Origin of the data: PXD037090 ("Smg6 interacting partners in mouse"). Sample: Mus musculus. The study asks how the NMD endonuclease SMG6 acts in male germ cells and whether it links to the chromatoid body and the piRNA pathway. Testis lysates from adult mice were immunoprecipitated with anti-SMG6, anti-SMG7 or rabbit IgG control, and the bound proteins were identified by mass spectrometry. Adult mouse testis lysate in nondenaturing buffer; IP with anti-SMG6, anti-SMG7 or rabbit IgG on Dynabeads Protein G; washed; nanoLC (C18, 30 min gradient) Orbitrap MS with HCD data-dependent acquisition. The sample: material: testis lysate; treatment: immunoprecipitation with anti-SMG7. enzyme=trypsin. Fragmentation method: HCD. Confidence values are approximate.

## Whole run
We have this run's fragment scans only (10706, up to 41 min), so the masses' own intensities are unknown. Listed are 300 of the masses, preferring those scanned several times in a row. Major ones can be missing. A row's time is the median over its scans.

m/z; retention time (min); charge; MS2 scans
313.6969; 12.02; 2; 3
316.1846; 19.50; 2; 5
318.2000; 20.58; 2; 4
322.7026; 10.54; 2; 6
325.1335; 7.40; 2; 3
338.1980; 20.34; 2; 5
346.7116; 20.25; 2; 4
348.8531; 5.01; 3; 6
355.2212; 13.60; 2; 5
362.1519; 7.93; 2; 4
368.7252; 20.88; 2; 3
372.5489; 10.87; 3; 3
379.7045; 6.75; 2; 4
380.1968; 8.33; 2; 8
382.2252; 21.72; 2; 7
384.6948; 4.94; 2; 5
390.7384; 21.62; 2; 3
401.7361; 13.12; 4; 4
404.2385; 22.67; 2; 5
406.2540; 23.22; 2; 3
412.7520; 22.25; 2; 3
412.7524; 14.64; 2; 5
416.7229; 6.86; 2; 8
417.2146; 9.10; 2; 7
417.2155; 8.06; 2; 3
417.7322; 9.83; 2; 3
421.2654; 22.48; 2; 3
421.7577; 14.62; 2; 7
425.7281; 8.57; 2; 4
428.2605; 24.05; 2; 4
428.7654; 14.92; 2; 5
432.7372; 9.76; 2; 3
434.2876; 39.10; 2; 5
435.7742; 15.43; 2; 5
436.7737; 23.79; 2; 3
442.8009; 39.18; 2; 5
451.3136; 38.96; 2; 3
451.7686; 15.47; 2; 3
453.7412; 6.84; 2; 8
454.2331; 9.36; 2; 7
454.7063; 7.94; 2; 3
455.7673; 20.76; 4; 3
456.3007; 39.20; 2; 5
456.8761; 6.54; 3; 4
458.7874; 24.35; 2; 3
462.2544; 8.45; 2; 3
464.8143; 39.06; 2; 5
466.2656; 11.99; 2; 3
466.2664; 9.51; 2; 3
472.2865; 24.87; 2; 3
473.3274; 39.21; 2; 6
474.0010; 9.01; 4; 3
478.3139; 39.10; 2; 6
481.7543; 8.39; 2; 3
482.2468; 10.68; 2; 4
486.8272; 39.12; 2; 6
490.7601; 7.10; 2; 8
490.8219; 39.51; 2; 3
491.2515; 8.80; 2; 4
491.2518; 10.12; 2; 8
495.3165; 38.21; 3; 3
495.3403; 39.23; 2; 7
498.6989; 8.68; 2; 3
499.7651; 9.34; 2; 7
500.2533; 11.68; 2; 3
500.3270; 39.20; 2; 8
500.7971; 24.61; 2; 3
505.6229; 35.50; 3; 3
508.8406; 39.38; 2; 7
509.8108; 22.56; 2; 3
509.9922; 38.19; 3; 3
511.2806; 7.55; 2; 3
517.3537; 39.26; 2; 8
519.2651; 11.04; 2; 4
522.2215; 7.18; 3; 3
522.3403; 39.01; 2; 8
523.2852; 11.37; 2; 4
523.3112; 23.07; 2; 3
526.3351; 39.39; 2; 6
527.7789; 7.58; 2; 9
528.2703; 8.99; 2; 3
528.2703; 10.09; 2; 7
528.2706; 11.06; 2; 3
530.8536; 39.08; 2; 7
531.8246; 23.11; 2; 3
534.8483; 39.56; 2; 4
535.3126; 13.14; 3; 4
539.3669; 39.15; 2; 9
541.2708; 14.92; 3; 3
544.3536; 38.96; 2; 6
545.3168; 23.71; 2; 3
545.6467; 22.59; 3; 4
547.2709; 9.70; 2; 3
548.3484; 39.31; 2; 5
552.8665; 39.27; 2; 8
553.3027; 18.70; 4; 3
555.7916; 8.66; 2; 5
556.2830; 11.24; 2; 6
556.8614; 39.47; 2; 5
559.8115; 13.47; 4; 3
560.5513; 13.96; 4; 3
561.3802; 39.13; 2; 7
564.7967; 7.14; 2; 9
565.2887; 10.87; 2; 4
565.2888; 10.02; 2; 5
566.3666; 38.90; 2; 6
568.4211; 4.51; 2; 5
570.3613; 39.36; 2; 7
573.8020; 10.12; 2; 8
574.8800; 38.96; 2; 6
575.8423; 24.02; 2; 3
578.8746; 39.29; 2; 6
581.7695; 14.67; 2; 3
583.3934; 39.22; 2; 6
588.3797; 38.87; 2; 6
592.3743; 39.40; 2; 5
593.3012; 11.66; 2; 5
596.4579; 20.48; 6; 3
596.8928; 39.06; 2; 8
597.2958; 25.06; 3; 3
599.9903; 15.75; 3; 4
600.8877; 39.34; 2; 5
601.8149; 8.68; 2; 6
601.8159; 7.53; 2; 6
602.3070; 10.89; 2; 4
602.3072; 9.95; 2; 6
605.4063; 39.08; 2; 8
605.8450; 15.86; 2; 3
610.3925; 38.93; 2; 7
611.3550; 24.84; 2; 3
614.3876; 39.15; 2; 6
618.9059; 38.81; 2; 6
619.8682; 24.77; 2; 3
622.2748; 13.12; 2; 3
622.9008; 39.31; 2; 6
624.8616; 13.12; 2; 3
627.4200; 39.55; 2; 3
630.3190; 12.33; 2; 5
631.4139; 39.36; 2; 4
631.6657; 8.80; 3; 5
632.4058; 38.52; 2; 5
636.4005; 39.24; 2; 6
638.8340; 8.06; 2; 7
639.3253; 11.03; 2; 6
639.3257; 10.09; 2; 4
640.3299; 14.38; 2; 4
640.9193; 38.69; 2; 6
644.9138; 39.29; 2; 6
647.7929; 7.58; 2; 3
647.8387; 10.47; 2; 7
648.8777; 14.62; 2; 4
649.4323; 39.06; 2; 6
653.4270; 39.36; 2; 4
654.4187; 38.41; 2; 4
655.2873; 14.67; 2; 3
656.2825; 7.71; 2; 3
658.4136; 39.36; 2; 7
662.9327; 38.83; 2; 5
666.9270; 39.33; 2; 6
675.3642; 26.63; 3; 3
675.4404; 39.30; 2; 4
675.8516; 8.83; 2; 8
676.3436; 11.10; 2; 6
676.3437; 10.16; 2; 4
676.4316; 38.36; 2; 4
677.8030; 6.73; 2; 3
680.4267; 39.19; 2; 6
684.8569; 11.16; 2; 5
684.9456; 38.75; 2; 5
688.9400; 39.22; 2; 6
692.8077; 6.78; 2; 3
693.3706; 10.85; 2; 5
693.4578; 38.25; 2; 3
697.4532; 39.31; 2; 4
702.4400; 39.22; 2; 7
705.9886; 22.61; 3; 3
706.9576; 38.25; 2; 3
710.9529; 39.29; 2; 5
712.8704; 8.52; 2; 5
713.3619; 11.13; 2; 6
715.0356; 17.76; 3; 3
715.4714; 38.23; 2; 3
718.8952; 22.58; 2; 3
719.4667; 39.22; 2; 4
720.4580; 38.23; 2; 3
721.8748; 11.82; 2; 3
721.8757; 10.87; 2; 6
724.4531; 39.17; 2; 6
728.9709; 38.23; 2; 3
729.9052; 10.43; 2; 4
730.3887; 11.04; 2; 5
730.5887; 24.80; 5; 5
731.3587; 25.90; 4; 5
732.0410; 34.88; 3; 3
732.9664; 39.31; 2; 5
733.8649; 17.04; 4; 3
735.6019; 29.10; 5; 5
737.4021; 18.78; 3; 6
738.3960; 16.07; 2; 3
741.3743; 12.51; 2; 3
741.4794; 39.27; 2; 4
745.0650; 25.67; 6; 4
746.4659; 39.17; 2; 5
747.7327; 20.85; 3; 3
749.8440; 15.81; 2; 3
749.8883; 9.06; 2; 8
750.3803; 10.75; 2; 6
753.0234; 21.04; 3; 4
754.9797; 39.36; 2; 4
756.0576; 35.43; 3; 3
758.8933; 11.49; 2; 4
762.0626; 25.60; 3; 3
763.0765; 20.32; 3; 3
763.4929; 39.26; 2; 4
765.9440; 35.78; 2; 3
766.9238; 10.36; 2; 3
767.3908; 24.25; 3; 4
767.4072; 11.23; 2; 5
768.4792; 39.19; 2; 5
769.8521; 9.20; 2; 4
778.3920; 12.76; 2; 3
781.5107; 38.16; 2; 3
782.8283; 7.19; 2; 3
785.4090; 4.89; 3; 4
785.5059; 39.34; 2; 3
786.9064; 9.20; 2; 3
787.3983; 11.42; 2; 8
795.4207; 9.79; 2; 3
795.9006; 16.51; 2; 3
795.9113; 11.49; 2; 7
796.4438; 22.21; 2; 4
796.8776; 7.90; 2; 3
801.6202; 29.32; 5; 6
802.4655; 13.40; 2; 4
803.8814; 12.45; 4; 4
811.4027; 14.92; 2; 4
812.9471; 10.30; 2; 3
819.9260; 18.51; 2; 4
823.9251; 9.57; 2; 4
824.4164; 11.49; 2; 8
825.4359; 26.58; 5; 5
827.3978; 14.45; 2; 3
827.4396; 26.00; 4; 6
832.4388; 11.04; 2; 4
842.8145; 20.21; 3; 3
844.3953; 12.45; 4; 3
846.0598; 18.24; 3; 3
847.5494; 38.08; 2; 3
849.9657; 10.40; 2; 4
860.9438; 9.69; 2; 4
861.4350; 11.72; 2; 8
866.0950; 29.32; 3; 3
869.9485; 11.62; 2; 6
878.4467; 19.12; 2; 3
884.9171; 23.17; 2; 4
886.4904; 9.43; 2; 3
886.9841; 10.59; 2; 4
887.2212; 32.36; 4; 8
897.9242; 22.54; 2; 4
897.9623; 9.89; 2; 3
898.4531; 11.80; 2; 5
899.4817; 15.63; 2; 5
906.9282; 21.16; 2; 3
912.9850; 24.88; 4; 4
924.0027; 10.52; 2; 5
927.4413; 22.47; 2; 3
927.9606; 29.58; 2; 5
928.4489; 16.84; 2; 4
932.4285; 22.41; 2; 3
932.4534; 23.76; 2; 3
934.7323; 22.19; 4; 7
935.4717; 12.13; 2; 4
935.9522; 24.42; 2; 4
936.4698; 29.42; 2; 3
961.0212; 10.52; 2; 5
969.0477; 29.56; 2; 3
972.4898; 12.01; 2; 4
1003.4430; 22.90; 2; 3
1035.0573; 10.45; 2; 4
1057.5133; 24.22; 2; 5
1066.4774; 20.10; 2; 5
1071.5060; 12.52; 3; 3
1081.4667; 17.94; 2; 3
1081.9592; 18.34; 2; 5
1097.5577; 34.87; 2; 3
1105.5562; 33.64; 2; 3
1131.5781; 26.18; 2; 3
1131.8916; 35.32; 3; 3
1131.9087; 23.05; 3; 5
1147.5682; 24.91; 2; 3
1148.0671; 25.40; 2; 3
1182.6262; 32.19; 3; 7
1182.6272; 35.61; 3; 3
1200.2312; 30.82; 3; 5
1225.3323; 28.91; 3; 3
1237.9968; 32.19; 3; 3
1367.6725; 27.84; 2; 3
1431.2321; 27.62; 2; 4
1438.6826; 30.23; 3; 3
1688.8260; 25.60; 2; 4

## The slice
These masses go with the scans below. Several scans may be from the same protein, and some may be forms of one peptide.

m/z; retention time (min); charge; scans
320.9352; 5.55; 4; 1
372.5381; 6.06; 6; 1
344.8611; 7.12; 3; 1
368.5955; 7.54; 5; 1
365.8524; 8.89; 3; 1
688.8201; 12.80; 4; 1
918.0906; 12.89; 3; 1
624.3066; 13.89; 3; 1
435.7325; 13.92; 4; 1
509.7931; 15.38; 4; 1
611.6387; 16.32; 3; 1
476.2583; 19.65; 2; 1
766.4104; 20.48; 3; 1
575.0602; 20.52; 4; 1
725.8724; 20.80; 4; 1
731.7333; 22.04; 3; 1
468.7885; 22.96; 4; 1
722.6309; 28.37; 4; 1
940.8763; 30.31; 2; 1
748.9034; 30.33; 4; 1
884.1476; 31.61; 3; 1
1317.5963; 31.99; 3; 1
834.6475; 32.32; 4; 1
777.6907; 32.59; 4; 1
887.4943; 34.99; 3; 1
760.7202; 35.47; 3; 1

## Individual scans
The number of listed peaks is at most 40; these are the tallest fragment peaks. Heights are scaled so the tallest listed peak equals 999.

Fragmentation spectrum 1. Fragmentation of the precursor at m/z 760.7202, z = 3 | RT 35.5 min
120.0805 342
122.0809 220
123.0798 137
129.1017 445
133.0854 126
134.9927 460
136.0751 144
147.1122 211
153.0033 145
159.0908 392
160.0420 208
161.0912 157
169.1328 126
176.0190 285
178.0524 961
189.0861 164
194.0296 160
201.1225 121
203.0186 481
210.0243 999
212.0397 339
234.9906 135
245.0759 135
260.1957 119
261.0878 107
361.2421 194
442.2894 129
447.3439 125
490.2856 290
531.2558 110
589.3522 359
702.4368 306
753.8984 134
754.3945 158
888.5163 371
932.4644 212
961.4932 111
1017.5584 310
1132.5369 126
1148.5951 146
Marked peaks: [(147.1122, "y1"), (260.1957, "y2"), (361.2421, "y3"), (490.2856, "y4"), (589.3522, "y5"), (702.4368, "y6"), (888.5163, "y7"), (1017.5584, "y8"), (1148.5951, "y9"), (189.0861, "b2"), (932.4644, "b10"), (531.2558, "b11++"), (1132.5369, "b12"), (129.1017, "y1-H2O"), (161.0912, "a2"), (159.0908, "Imm-W")]
Top candidate: TSATKGTGLDEAMEWLVETLK (firm)
Protein: ADP-ribosylation factor-like protein 1 (Arl1, P61211)

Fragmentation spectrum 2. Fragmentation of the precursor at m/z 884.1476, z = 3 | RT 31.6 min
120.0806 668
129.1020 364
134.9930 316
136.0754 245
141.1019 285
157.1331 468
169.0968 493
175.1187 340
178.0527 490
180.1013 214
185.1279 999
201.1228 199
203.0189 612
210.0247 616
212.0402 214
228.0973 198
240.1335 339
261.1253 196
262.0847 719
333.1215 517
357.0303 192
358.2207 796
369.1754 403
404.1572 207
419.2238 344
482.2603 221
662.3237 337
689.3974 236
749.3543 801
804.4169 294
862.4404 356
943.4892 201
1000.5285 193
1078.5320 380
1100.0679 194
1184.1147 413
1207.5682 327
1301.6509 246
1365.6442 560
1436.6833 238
Marked peaks: [(175.1187, "y1"), (1301.6509, "y10"), (943.4892, "y16++"), (1100.0679, "y19++"), (1184.1147, "y21++"), (185.1279, "b2"), (157.1331, "a2"), (240.1335, "PAA internal"), (369.1754, "PAAE internal"), (482.2603, "PAAEL internal"), (136.0754, "Imm-Y")]
Top candidate: ALVPAAELLDSGVISHELYQQLQR (good)
Protein: Plectin (Plec, Q9QXS1)

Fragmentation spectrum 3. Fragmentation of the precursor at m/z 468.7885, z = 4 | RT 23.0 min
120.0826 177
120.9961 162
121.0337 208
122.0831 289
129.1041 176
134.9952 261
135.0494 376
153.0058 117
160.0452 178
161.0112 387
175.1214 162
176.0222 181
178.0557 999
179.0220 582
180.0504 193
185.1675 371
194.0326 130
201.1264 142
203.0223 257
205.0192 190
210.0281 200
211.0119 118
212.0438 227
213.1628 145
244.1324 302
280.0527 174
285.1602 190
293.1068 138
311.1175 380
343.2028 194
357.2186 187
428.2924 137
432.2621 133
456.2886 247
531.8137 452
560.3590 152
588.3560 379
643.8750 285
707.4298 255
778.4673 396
Marked peaks: [(175.1214, "y1"), (432.2621, "y3"), (560.3590, "y4"), (707.4298, "y5"), (778.4673, "y6"), (531.8137, "y9++"), (588.3560, "y10++"), (213.1628, "b2"), (357.2186, "b4"), (456.2886, "b5"), (643.8750, "y11-NH3++"), (185.1675, "a2"), (428.2924, "a5"), (244.1324, "SGV internal"), (285.1602, "LGN internal"), (120.0826, "Imm-F")]
Top candidate: VISGVLQLGNIAFKKER (good)
Protein: Myosin-9 (Myh9, Q8VDD5)

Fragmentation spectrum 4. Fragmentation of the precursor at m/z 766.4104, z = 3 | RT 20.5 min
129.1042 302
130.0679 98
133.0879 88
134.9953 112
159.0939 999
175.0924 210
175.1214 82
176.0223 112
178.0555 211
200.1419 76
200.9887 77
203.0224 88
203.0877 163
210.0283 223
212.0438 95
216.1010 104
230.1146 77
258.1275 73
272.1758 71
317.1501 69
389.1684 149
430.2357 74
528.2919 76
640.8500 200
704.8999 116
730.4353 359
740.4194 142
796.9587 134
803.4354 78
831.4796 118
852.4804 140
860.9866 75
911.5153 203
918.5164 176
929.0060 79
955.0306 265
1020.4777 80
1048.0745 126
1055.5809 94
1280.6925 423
Marked peaks: [(175.1214, "y1"), (272.1758, "y2"), (730.4353, "y6"), (831.4796, "y7"), (918.5164, "y8"), (1055.5809, "y9"), (528.2919, "y9++"), (1280.6925, "y11"), (640.8500, "y11++"), (704.8999, "y12++"), (740.4194, "y13++"), (796.9587, "y14++"), (860.9866, "y15++"), (911.5153, "y16++"), (955.0306, "y17++"), (1048.0745, "y18++"), (203.0877, "b2"), (389.1684, "b3"), (852.4804, "y15-NH3++"), (175.0924, "a2"), (200.1419, "AK internal"), (230.1146, "TQ internal"), (258.1275, "AW internal"), (317.1501, "STQ internal"), (430.2357, "STQL internal"), (159.0939, "Imm-W")]
Top candidate: MAWSTQLAKPQHSTPFLTPR (good)
Protein: RIKEN cDNA 4930407I10 gene (4930407I10Rik, D3Z5T8)

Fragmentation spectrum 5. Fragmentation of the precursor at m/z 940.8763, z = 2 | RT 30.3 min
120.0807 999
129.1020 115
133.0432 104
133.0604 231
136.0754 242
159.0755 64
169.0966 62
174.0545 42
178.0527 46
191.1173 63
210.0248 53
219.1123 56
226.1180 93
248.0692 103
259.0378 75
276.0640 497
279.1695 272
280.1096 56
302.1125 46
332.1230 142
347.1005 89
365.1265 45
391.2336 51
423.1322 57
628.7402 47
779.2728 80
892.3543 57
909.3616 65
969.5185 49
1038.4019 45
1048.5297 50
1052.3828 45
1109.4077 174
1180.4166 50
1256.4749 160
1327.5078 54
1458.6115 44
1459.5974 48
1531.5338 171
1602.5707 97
Marked peaks: [(279.1695, "y2"), (1458.6115, "y11"), (276.0640, "b2"), (423.1322, "b3"), (909.3616, "b7"), (1038.4019, "b8"), (1256.4749, "b9"), (628.7402, "b9++"), (1531.5338, "b11"), (1602.5707, "b12"), (248.0692, "a2"), (191.1173, "AF-CO internal"), (219.1123, "AF internal"), (347.1005, "C[+57.0215]DA internal"), (365.1265, "C[+57.0215]FG internal"), (120.0807, "Imm-F"), (133.0432, "Imm-C(cam)")]
Top candidate: DC[+57.0215]FGC[+57.0215]LREW[+31.9898]C[+57.0215]DAFL (good)
Protein: Barrier-to-autointegration factor (Banf1, O54962)

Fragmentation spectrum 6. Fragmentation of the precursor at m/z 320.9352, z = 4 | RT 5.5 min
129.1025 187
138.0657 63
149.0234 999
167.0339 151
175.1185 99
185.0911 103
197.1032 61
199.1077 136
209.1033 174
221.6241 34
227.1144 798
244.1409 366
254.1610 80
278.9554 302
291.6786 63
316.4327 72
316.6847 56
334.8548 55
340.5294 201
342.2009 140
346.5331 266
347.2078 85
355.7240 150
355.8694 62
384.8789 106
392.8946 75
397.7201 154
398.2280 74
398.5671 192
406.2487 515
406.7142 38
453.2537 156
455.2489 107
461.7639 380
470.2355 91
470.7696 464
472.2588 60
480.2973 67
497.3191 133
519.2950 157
Marked peaks: [(497.3191, "y4"), (355.7240, "y6++"), (406.2487, "y7++"), (470.7696, "y8++"), (519.2950, "y9++"), (346.5331, "y9+++"), (398.5671, "y10+++"), (244.1409, "b2"), (470.2355, "b4"), (129.1025, "y1-H2O"), (480.2973, "y4-NH3"), (347.2078, "y6-NH3++"), (461.7639, "y8-H2O++"), (227.1144, "b2-NH3"), (316.4327, "parent-H2O++++"), (254.1610, "RP internal"), (316.6847, "parent-H2O++++ isotope")]
Top candidate: SRPETGRPRPK (firm)
Protein: Small ribosomal subunit protein eS10 (Rps10, P63325)

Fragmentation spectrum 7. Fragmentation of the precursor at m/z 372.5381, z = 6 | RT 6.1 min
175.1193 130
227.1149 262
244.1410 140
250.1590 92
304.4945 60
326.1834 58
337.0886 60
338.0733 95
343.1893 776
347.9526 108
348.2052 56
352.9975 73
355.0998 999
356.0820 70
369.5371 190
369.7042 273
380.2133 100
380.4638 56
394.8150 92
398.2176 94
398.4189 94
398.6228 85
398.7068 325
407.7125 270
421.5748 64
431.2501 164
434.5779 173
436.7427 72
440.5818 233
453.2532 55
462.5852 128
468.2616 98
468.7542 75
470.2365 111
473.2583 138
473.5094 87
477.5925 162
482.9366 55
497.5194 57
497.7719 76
Marked peaks: [(175.1193, "y1"), (250.1590, "y4++"), (343.1893, "y6++"), (407.7125, "y7++"), (304.4945, "y8+++"), (482.9366, "y13+++"), (244.1410, "b2"), (470.2365, "b4"), (421.5748, "b11+++"), (440.5818, "b12+++"), (326.1834, "y3-NH3"), (398.7068, "y7-H2O++"), (227.1149, "b2-NH3"), (369.5371, "parent-H2O^6"), (369.7042, "parent-NH3^6")]
Top candidate: SRPETGRPRPKGPEGERPAR (good)
Protein: Small ribosomal subunit protein eS10 (Rps10, P63325)

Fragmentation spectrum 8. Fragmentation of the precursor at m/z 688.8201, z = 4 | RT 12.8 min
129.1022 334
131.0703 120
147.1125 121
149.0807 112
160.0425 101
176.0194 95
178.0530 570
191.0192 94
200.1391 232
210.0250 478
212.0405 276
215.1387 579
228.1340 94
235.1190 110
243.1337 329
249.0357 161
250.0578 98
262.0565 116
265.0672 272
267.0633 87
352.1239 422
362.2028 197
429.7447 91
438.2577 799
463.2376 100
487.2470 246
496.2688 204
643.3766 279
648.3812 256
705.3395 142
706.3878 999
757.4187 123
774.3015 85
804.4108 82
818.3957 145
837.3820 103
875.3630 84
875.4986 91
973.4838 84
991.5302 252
Marked peaks: [(147.1125, "y1"), (362.2028, "y3"), (643.3766, "y6"), (757.4187, "y7"), (991.5302, "y9"), (496.2688, "y9++"), (818.3957, "y16++"), (837.3820, "y23+++"), (243.1337, "b2"), (129.1022, "y1-H2O"), (215.1387, "a2")]
Top candidate: IESYQEHETPGNSMGTPHNPAISQK (good)
Protein: RIKEN cDNA 4930407I10 gene (4930407I10Rik, D3Z5T8)

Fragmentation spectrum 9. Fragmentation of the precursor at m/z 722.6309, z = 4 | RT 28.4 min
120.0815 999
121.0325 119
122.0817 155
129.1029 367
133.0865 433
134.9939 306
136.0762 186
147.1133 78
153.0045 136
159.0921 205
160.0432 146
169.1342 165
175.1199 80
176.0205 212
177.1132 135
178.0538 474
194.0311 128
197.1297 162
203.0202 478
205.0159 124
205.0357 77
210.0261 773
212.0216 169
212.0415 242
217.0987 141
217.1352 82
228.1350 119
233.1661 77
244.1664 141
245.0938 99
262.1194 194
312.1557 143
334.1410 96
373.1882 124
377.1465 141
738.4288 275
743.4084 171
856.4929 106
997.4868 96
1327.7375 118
Marked peaks: [(147.1133, "y1"), (244.1664, "y2"), (743.4084, "y7"), (856.4929, "y8"), (1327.7375, "y12"), (262.1194, "b2"), (377.1465, "b3"), (129.1029, "y1-H2O"), (245.0938, "b2-NH3"), (312.1557, "DPV internal"), (373.1882, "PFQ internal"), (120.0815, "Imm-F"), (159.0921, "Imm-W")]
Top candidate: FNDPVVQSDMKLWPFQVINEAGKPK (good)
Protein: Heat shock 70 kDa protein 1-like (Hspa1l, P16627)

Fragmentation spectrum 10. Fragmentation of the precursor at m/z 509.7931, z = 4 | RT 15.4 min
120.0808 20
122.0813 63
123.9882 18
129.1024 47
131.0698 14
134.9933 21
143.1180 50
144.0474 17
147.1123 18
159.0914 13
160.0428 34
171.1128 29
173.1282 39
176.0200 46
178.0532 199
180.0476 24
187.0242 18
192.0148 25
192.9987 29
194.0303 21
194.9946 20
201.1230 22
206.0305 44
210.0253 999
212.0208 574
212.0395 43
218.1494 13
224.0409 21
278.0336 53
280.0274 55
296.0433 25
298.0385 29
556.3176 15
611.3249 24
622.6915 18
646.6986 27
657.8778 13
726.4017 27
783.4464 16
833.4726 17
Marked peaks: [(147.1123, "y1"), (218.1494, "y2"), (657.8778, "y11++"), (726.4017, "y12++"), (833.4726, "y14++"), (622.6915, "y16+++"), (171.1128, "b2"), (129.1024, "y1-H2O"), (201.1230, "y2-NH3"), (143.1180, "a2")]
Top candidate: VASLTLHNKELQDKLQAK (good)
Protein: Ankycorbin (Rai14, Q9EP71)

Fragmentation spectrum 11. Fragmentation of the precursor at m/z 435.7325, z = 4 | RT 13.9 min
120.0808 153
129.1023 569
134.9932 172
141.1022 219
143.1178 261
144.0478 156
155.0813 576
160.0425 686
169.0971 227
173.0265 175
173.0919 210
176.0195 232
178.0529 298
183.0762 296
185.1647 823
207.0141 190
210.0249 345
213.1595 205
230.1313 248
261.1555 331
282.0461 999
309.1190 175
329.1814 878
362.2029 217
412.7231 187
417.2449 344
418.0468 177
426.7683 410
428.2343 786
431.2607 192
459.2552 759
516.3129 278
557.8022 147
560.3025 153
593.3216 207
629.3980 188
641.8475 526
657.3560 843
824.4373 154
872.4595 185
Marked peaks: [(261.1555, "y3"), (362.2029, "y4"), (459.2552, "y5"), (230.1313, "y5++"), (872.4595, "y8"), (557.8022, "y10++"), (593.3216, "y11++"), (641.8475, "y12++"), (428.2343, "y12+++"), (129.1023, "y1-H2O"), (183.0762, "b2-H2O"), (173.0919, "a2"), (329.1814, "ASGL internal")]
Top candidate: EASGLPANKYLHPTGGK (good)
Protein: RIKEN cDNA 4930407I10 gene (4930407I10Rik, D3Z5T8)

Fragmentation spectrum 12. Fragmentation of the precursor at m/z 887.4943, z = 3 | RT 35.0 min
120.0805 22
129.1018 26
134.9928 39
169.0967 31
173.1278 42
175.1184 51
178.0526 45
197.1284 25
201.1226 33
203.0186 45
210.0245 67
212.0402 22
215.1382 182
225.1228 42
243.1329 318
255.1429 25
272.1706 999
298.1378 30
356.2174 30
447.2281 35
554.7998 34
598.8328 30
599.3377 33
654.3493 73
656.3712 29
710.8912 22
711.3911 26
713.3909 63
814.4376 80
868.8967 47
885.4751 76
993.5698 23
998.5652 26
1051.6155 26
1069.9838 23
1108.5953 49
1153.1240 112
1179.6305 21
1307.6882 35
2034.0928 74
Marked peaks: [(175.1184, "y1"), (272.1706, "y2"), (656.3712, "y6"), (713.3909, "y7"), (814.4376, "y8"), (885.4751, "y9"), (998.5652, "y10"), (1153.1240, "y22++"), (243.1329, "b2"), (356.2174, "b3"), (255.1429, "y2-NH3"), (225.1228, "b2-H2O"), (215.1382, "a2"), (169.0967, "PA internal"), (298.1378, "PAE internal")]
Top candidate: ELIPAEEALRLLDAQLATGGIVDPR (good)
Protein: Plectin (Plec, Q9QXS1)

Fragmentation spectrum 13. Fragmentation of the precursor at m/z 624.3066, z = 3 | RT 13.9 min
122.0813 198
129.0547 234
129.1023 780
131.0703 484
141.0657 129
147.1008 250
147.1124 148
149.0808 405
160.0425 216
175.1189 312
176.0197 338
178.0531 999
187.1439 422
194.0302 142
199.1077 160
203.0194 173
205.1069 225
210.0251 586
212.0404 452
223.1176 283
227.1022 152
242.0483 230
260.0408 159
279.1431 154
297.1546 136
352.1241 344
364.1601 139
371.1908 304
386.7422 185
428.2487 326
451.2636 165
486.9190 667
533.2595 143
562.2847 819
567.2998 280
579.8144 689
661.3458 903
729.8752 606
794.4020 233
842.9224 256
Marked peaks: [(175.1189, "y1"), (386.7422, "y7++"), (451.2636, "y8++"), (579.8144, "y11++"), (661.3458, "y12++"), (729.8752, "y13++"), (794.4020, "y14++"), (842.9224, "y15++"), (562.2847, "y15+++"), (364.1601, "PEH internal")]
Top candidate: ADPEHYGAEEGVATLRR (firm)
Protein: Acrosomal protein KIAA1210 (Kiaa1210, E9Q0C6)

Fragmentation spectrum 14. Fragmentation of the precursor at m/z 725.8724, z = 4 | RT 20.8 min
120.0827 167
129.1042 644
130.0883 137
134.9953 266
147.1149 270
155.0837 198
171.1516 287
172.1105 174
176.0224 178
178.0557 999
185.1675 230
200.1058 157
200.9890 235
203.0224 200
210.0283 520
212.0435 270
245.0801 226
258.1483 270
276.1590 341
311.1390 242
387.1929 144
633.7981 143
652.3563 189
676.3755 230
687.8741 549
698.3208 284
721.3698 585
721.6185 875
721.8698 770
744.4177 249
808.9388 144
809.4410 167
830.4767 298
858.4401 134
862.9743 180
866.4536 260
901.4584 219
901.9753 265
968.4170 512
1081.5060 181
Marked peaks: [(147.1149, "y1"), (276.1590, "y2"), (830.4767, "y8"), (652.3563, "y13++"), (687.8741, "y14++"), (744.4177, "y15++"), (808.9388, "y16++"), (866.4536, "y17++"), (901.9753, "y18++"), (858.4401, "y24+++"), (200.1058, "b2"), (129.1042, "y1-H2O"), (130.0883, "y1-NH3"), (258.1483, "y2-H2O"), (387.1929, "y3-H2O"), (311.1390, "b3-NH3"), (968.4170, "b8-NH3"), (1081.5060, "b9-NH3"), (633.7981, "b11-H2O++"), (698.3208, "b12-H2O++"), (172.1105, "a2"), (721.3698, "parent-H2O++++"), (721.6185, "parent-NH3++++"), (245.0801, "DE internal"), (721.8698, "parent-NH3++++ isotope"), (809.4410, "y16++ isotope")]
Top candidate: QAQQERDELADEIANSSGKGALALEEK (good)
Protein: Myosin-9 (Myh9, Q8VDD5)

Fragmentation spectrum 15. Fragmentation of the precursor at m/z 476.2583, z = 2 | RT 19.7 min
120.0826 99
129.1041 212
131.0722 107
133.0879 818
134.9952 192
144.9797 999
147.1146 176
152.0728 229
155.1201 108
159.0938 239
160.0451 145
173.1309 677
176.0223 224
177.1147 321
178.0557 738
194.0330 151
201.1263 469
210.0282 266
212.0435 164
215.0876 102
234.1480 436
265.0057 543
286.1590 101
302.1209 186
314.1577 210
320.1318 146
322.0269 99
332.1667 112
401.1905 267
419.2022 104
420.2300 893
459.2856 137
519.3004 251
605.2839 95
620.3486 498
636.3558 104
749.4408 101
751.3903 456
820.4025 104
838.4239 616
Marked peaks: [(147.1146, "y1"), (234.1480, "y2"), (420.2300, "y3"), (519.3004, "y4"), (620.3486, "y5"), (751.3903, "y6"), (838.4239, "y7"), (201.1263, "b2"), (332.1667, "b3"), (129.1041, "y1-H2O"), (314.1577, "b3-H2O"), (173.1309, "a2"), (286.1590, "VW internal"), (302.1209, "SMT-H2O internal"), (320.1318, "SMT internal"), (419.2022, "SMTV internal"), (159.0938, "Imm-W")]
Top candidate: LSMTVWSK (good)
Protein: RIKEN cDNA 4930407I10 gene (4930407I10Rik, D3Z5T8)

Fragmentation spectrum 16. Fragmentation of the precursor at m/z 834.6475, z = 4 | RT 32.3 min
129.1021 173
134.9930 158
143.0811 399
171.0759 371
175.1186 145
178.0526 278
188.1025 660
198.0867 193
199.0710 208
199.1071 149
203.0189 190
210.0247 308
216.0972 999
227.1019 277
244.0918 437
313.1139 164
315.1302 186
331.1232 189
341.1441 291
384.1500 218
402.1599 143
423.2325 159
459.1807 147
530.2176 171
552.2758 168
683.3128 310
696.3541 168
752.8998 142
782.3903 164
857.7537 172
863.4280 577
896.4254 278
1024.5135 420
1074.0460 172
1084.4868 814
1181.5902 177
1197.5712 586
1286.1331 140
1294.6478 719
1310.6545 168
Marked peaks: [(175.1186, "y1"), (423.2325, "y3"), (552.2758, "y4"), (683.3128, "y5"), (782.3903, "y6"), (896.4254, "y7"), (1084.4868, "y9"), (1197.5712, "y10"), (1310.6545, "y11"), (1024.5135, "y17++"), (1074.0460, "y18++"), (1181.5902, "y20++"), (1294.6478, "y22++"), (863.4280, "y22+++"), (216.0972, "b2"), (331.1232, "b3"), (459.1807, "b4"), (530.2176, "b5"), (1286.1331, "y22-NH3++"), (198.0867, "b2-H2O"), (199.0710, "b2-NH3"), (313.1139, "b3-H2O"), (188.1025, "a2"), (199.1071, "PE-CO internal"), (227.1019, "PE internal"), (244.0918, "DQ internal"), (315.1302, "DQA internal"), (341.1441, "PEN internal"), (402.1599, "DQAS internal")]
Top candidate: NTDQASMPENTVAQKLC[+57.0215]HLLGMNVMEFTR (firm)
Protein: Myosin-10 (Myh10, Q61879)

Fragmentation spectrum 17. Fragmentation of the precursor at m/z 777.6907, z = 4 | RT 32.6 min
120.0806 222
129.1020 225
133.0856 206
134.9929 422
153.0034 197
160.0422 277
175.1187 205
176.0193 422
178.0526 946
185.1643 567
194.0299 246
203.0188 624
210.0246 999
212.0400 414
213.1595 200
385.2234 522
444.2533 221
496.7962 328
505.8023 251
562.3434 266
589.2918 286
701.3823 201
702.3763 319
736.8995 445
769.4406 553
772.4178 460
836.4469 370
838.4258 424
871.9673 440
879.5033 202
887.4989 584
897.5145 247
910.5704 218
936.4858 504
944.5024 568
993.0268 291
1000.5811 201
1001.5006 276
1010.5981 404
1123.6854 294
Marked peaks: [(175.1187, "y1"), (769.4406, "y6"), (385.2234, "y6++"), (701.3823, "y12++"), (736.8995, "y13++"), (772.4178, "y14++"), (836.4469, "y15++"), (871.9673, "y16++"), (936.4858, "y17++"), (993.0268, "y18++"), (897.5145, "b9"), (1010.5981, "b10"), (505.8023, "b10++"), (1123.6854, "b11"), (562.3434, "b11++"), (879.5033, "b9-H2O"), (496.7962, "b10-H2O++"), (185.1643, "LV-CO internal"), (213.1595, "LV internal"), (120.0806, "Imm-F")]
Top candidate: GLLRPSTATLLLEAQAATGFLVDPVRNQR (good)
Protein: Plectin (Plec, Q9QXS1)

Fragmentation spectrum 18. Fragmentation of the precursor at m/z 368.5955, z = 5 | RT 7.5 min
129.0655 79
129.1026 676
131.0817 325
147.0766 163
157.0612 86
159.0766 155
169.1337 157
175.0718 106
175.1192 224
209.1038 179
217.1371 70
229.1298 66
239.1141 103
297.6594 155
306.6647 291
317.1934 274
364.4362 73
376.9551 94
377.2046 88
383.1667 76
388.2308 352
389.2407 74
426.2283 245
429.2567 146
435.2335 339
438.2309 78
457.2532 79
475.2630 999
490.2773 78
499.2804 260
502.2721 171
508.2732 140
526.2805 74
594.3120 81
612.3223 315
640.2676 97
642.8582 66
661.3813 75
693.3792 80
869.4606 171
Marked peaks: [(175.1192, "y1"), (317.1934, "y3"), (388.2308, "y4"), (475.2630, "y5"), (612.3223, "y6"), (306.6647, "y6++"), (869.4606, "y9"), (435.2335, "y9++"), (499.2804, "y10++"), (642.8582, "y13++"), (693.3792, "y14++"), (508.2732, "y15+++"), (159.0766, "b2"), (229.1298, "y2-NH3"), (457.2532, "y5-H2O"), (594.3120, "y6-H2O"), (297.6594, "y6-H2O++"), (426.2283, "y9-H2O++"), (490.2773, "y10-H2O++"), (131.0817, "a2"), (147.0766, "SS-CO internal"), (157.0612, "SS-H2O internal"), (175.0718, "SS internal"), (209.1038, "AH internal"), (239.1141, "HT internal"), (383.1667, "SSAH internal")]
Top candidate: ASSAHTSSLKGSIHSAAAR (firm)
Protein: RIKEN cDNA 4930407I10 gene (4930407I10Rik, D3Z5T8)

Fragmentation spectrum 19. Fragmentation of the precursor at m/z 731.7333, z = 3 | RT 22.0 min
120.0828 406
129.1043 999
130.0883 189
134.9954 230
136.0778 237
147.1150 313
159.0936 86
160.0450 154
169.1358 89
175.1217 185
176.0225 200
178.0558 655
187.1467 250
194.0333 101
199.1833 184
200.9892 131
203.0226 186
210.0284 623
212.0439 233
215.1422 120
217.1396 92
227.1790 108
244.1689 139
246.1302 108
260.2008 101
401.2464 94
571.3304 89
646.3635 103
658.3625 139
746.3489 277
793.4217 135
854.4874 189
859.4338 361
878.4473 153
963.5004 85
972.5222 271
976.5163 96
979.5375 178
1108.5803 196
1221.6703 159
Marked peaks: [(147.1150, "y1"), (260.2008, "y2"), (979.5375, "y8"), (1108.5803, "y9"), (1221.6703, "y10"), (746.3489, "b6"), (859.4338, "b7"), (972.5222, "b8"), (129.1043, "y1-H2O"), (130.0883, "y1-NH3"), (120.0828, "Imm-F")]
Top candidate: KMEEEVLLLEDQNSKFIK (good)
Protein: Myosin-10 (Myh10, Q61879)

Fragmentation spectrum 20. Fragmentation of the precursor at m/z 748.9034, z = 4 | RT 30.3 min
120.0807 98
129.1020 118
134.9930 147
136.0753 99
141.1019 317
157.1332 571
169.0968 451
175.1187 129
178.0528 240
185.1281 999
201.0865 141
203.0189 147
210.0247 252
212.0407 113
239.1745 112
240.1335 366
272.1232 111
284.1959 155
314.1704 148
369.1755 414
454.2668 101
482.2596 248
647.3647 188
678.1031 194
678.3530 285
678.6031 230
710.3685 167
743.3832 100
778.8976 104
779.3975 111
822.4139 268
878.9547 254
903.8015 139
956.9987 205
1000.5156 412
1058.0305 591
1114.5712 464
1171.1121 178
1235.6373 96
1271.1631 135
Against scan 2, the neutral mass is about 342.16 Da heavier. Shared peaks include scan 2's b2 and y1. Shifted by that mass, divided by the ion's charge: scan 2's y16++ to 1114.5712 (y19++ here), y19++ to 1271.1631 (y22++ here).
Marked peaks: [(175.1187, "y1"), (710.3685, "y11++"), (778.8976, "y12++"), (822.4139, "y13++"), (878.9547, "y14++"), (956.9987, "y16++"), (1000.5156, "y17++"), (1058.0305, "y18++"), (1114.5712, "y19++"), (743.3832, "y19+++"), (1171.1121, "y20++"), (1235.6373, "y21++"), (1271.1631, "y22++"), (903.8015, "y24+++"), (678.1031, "y24++++"), (185.1281, "b2"), (284.1959, "b3"), (314.1704, "y5-H2O++"), (157.1332, "a2"), (141.1019, "PA-CO internal"), (169.0968, "PA internal"), (201.0865, "AE internal"), (240.1335, "PAA internal"), (272.1232, "AAE internal"), (369.1755, "PAAE internal"), (482.2596, "PAAEL internal"), (136.0753, "Imm-Y"), (678.3530, "y24++++ isotope"), (678.6031, "y24++++ 2nd isotope"), (779.3975, "y12++ isotope")]
Top candidate: ALVPAAELLDSGVISHELYQQLQRGER (firm)
Protein: Plectin (Plec, Q9QXS1)

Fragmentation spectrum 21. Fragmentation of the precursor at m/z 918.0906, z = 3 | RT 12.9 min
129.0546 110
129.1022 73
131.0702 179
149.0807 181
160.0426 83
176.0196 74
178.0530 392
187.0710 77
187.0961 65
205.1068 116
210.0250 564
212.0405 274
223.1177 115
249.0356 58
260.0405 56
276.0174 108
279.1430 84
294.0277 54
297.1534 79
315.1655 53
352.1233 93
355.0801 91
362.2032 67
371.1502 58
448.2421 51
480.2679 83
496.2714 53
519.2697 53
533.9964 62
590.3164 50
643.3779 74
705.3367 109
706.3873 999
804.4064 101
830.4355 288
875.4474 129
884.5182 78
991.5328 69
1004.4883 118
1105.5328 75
The same neutral mass as scan 8, at another charge and at about the same time. Recurring here: that scan's y3, y6, y9 and y9++.
Marked peaks: [(362.2032, "y3"), (643.3779, "y6"), (991.5328, "y9"), (496.2714, "y9++"), (129.1022, "y1-H2O")]
Top candidate: IESYQEHETPGNSMGTPHNPAISQK (tentative)
Protein: RIKEN cDNA 4930407I10 gene (4930407I10Rik, D3Z5T8), if the peptide is right
Probably mixed in: TLKGETTTEAVDAATAEK (2+), giving y4 448.2421, y6 590.3164, y7 705.3367, y8 804.4064, y9 875.4474, y10 1004.4883, y11 1105.5328

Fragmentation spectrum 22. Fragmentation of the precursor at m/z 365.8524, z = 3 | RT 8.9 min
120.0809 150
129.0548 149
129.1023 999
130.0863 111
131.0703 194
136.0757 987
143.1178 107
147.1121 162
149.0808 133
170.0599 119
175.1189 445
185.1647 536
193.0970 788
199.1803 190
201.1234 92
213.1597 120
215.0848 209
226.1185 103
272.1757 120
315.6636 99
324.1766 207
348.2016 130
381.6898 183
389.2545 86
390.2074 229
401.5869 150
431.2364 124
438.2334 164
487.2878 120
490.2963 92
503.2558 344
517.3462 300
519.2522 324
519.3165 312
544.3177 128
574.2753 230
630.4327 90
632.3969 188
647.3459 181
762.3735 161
Marked peaks: [(175.1189, "y1"), (390.2074, "y3"), (519.2522, "y4"), (647.3459, "y5"), (324.1766, "y5++"), (762.3735, "y6"), (381.6898, "y6++"), (438.2334, "y7++"), (315.6636, "y5-NH3++"), (193.0970, "a2"), (136.0757, "Imm-Y")]
Top candidate: GYLDKETNR (firm)
Protein: Plectin (Plec, Q9QXS1)

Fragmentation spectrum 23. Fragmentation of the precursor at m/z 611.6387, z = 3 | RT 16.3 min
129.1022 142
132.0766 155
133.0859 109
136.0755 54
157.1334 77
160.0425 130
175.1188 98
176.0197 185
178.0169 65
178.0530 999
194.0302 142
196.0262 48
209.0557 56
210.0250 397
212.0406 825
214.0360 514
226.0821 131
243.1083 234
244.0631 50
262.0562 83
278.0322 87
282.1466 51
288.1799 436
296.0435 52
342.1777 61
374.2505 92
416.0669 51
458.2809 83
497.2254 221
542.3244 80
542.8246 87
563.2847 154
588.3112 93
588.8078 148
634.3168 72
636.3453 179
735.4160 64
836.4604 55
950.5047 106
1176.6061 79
Marked peaks: [(175.1188, "y1"), (374.2505, "y3"), (636.3453, "y5"), (735.4160, "y6"), (836.4604, "y7"), (950.5047, "y8"), (588.3112, "y10++"), (243.1083, "b2"), (342.1777, "b3"), (226.0821, "b2-NH3")]
Top candidate: NQVAMNPQNTVFDAKR (firm)
Protein: Heat shock 70 kDa protein 1-like (Hspa1l, P16627)

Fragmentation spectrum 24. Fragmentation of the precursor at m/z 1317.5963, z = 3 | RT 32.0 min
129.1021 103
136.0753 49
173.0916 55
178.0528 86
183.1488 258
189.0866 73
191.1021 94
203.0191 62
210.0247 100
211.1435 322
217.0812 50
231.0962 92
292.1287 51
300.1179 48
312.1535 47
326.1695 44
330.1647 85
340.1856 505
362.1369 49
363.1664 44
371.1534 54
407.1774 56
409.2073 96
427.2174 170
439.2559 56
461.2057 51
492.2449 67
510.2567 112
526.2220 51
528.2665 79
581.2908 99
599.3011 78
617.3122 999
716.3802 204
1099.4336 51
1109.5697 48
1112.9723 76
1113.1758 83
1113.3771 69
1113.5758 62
Marked peaks: no assignments
Top candidate: no confident match

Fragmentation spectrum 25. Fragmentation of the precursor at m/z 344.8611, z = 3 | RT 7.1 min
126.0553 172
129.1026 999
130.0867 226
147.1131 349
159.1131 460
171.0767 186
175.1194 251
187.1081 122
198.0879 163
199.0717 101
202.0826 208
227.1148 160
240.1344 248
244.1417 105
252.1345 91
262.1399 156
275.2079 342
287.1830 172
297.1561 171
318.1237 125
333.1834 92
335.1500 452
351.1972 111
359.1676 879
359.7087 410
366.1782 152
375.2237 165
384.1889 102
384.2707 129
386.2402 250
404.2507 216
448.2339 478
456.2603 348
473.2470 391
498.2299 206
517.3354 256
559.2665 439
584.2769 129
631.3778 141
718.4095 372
Marked peaks: [(147.1131, "y1"), (275.2079, "y2"), (404.2507, "y3"), (517.3354, "y4"), (631.3778, "y5"), (718.4095, "y6"), (359.7087, "y6++"), (129.1026, "y1-H2O"), (130.0867, "y1-NH3"), (386.2402, "y3-H2O"), (351.1972, "y6-NH3++"), (198.0879, "b2-H2O"), (199.0717, "b2-NH3"), (297.1561, "b3-H2O"), (384.1889, "b4-H2O"), (498.2299, "b5-H2O")]
Top candidate: QSVSNLEKK (firm)
Protein: Myosin-9 (Myh9, Q8VDD5)

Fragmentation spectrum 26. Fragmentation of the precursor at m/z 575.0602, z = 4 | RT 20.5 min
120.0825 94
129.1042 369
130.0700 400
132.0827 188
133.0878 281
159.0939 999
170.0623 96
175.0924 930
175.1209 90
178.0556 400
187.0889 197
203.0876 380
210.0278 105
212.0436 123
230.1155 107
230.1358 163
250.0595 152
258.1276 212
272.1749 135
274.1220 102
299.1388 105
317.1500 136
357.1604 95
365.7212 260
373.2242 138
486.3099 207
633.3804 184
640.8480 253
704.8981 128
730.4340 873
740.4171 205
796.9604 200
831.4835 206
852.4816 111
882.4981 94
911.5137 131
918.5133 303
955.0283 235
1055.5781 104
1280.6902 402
The same neutral mass as scan 4, in a different charge state and at about the same time. The peaks in common include that scan's y9, y11, y11++, y12++, y13++, y14++, y16++ and y17++.
Marked peaks: [(175.1209, "y1"), (272.1749, "y2"), (373.2242, "y3"), (486.3099, "y4"), (633.3804, "y5"), (730.4340, "y6"), (365.7212, "y6++"), (831.4835, "y7"), (918.5133, "y8"), (1055.5781, "y9"), (1280.6902, "y11"), (640.8480, "y11++"), (704.8981, "y12++"), (740.4171, "y13++"), (796.9604, "y14++"), (911.5137, "y16++"), (955.0283, "y17++"), (203.0876, "b2"), (852.4816, "y15-NH3++"), (175.0924, "a2"), (230.1155, "TQ internal"), (258.1276, "AW internal"), (274.1220, "WS internal"), (299.1388, "STQ-H2O internal"), (317.1500, "STQ internal"), (120.0825, "Imm-F"), (159.0939, "Imm-W")]
Top candidate: MAWSTQLAKPQHSTPFLTPR (good)
Protein: RIKEN cDNA 4930407I10 gene (4930407I10Rik, D3Z5T8)

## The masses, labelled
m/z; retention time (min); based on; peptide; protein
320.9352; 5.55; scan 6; SRPETGRPRPK; Rps10
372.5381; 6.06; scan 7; SRPETGRPRPKGPEGERPAR; Rps10
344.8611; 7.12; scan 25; QSVSNLEKK; Myh9
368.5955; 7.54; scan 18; ASSAHTSSLKGSIHSAAAR; RIKEN cDNA 4930407I10 gene (D3Z5T8)
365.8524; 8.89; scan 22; GYLDKETNR; Plec
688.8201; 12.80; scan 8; IESYQEHETPGNSMGTPHNPAISQK; RIKEN cDNA 4930407I10 gene (D3Z5T8)
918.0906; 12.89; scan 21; IESYQEHETPGNSMGTPHNPAISQK (uncertain); RIKEN cDNA 4930407I10 gene (D3Z5T8), if the peptide is right
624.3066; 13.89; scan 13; ADPEHYGAEEGVATLRR; Kiaa1210
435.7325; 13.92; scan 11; EASGLPANKYLHPTGGK; RIKEN cDNA 4930407I10 gene (D3Z5T8)
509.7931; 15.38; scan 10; VASLTLHNKELQDKLQAK; Rai14
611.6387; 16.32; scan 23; NQVAMNPQNTVFDAKR; Hspa1l
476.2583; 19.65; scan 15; LSMTVWSK; RIKEN cDNA 4930407I10 gene (D3Z5T8)
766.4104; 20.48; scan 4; MAWSTQLAKPQHSTPFLTPR; RIKEN cDNA 4930407I10 gene (D3Z5T8)
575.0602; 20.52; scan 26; MAWSTQLAKPQHSTPFLTPR; RIKEN cDNA 4930407I10 gene (D3Z5T8)
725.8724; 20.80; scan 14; QAQQERDELADEIANSSGKGALALEEK; Myh9
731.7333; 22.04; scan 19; KMEEEVLLLEDQNSKFIK; Myh10
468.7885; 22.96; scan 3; VISGVLQLGNIAFKKER; Myh9
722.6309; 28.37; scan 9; FNDPVVQSDMKLWPFQVINEAGKPK; Hspa1l
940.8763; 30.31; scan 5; DC[+57.0215]FGC[+57.0215]LREW[+31.9898]C[+57.0215]DAFL; Banf1
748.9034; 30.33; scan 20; ALVPAAELLDSGVISHELYQQLQRGER; Plec
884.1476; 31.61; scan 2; ALVPAAELLDSGVISHELYQQLQR; Plec
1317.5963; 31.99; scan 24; no label; -
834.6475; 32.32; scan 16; NTDQASMPENTVAQKLC[+57.0215]HLLGMNVMEFTR; Myh10
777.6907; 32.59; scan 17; GLLRPSTATLLLEAQAATGFLVDPVRNQR; Plec
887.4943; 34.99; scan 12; ELIPAEEALRLLDAQLATGGIVDPR; Plec
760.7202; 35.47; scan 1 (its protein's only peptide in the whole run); TSATKGTGLDEAMEWLVETLK; Arl1 (rests on one peptide)

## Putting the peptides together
- Scans 2, 12, 17, 20 and 22: 5 peptides of Plectin (Plec, Q9QXS1). These scans cover residues 3123-3149, 3305-3313, 3522-3550 and 3933-3957 of its 4691 residues.
- Scans 3, 14 and 25: 3 peptides of Myosin-9 (Myh9, Q8VDD5). These scans cover residues 342-358, 1434-1442 and 1698-1724 of its 1960 residues.
- Scans 4, 8, 11, 15, 18 and 26: 5 peptides of RIKEN cDNA 4930407I10 gene (4930407I10Rik, D3Z5T8). These scans cover residues 1357-1373, 1386-1432 and 1470-1494 of its 1512 residues. Scan 21 may belong here too.
- Scans 6 and 7: 2 peptides of Small ribosomal subunit protein eS10 (Rps10, P63325). These scans cover residues 97-116 of its 165 residues.
- Scans 9 and 23: 2 peptides of Heat shock 70 kDa protein 1-like (Hspa1l, P16627). These scans cover residues 59-74 and 80-104 of its 641 residues.
- Scans 16 and 19: 2 peptides of Myosin-10 (Myh10, Q61879). These scans cover residues 366-394 and 982-999 of its 1976 residues.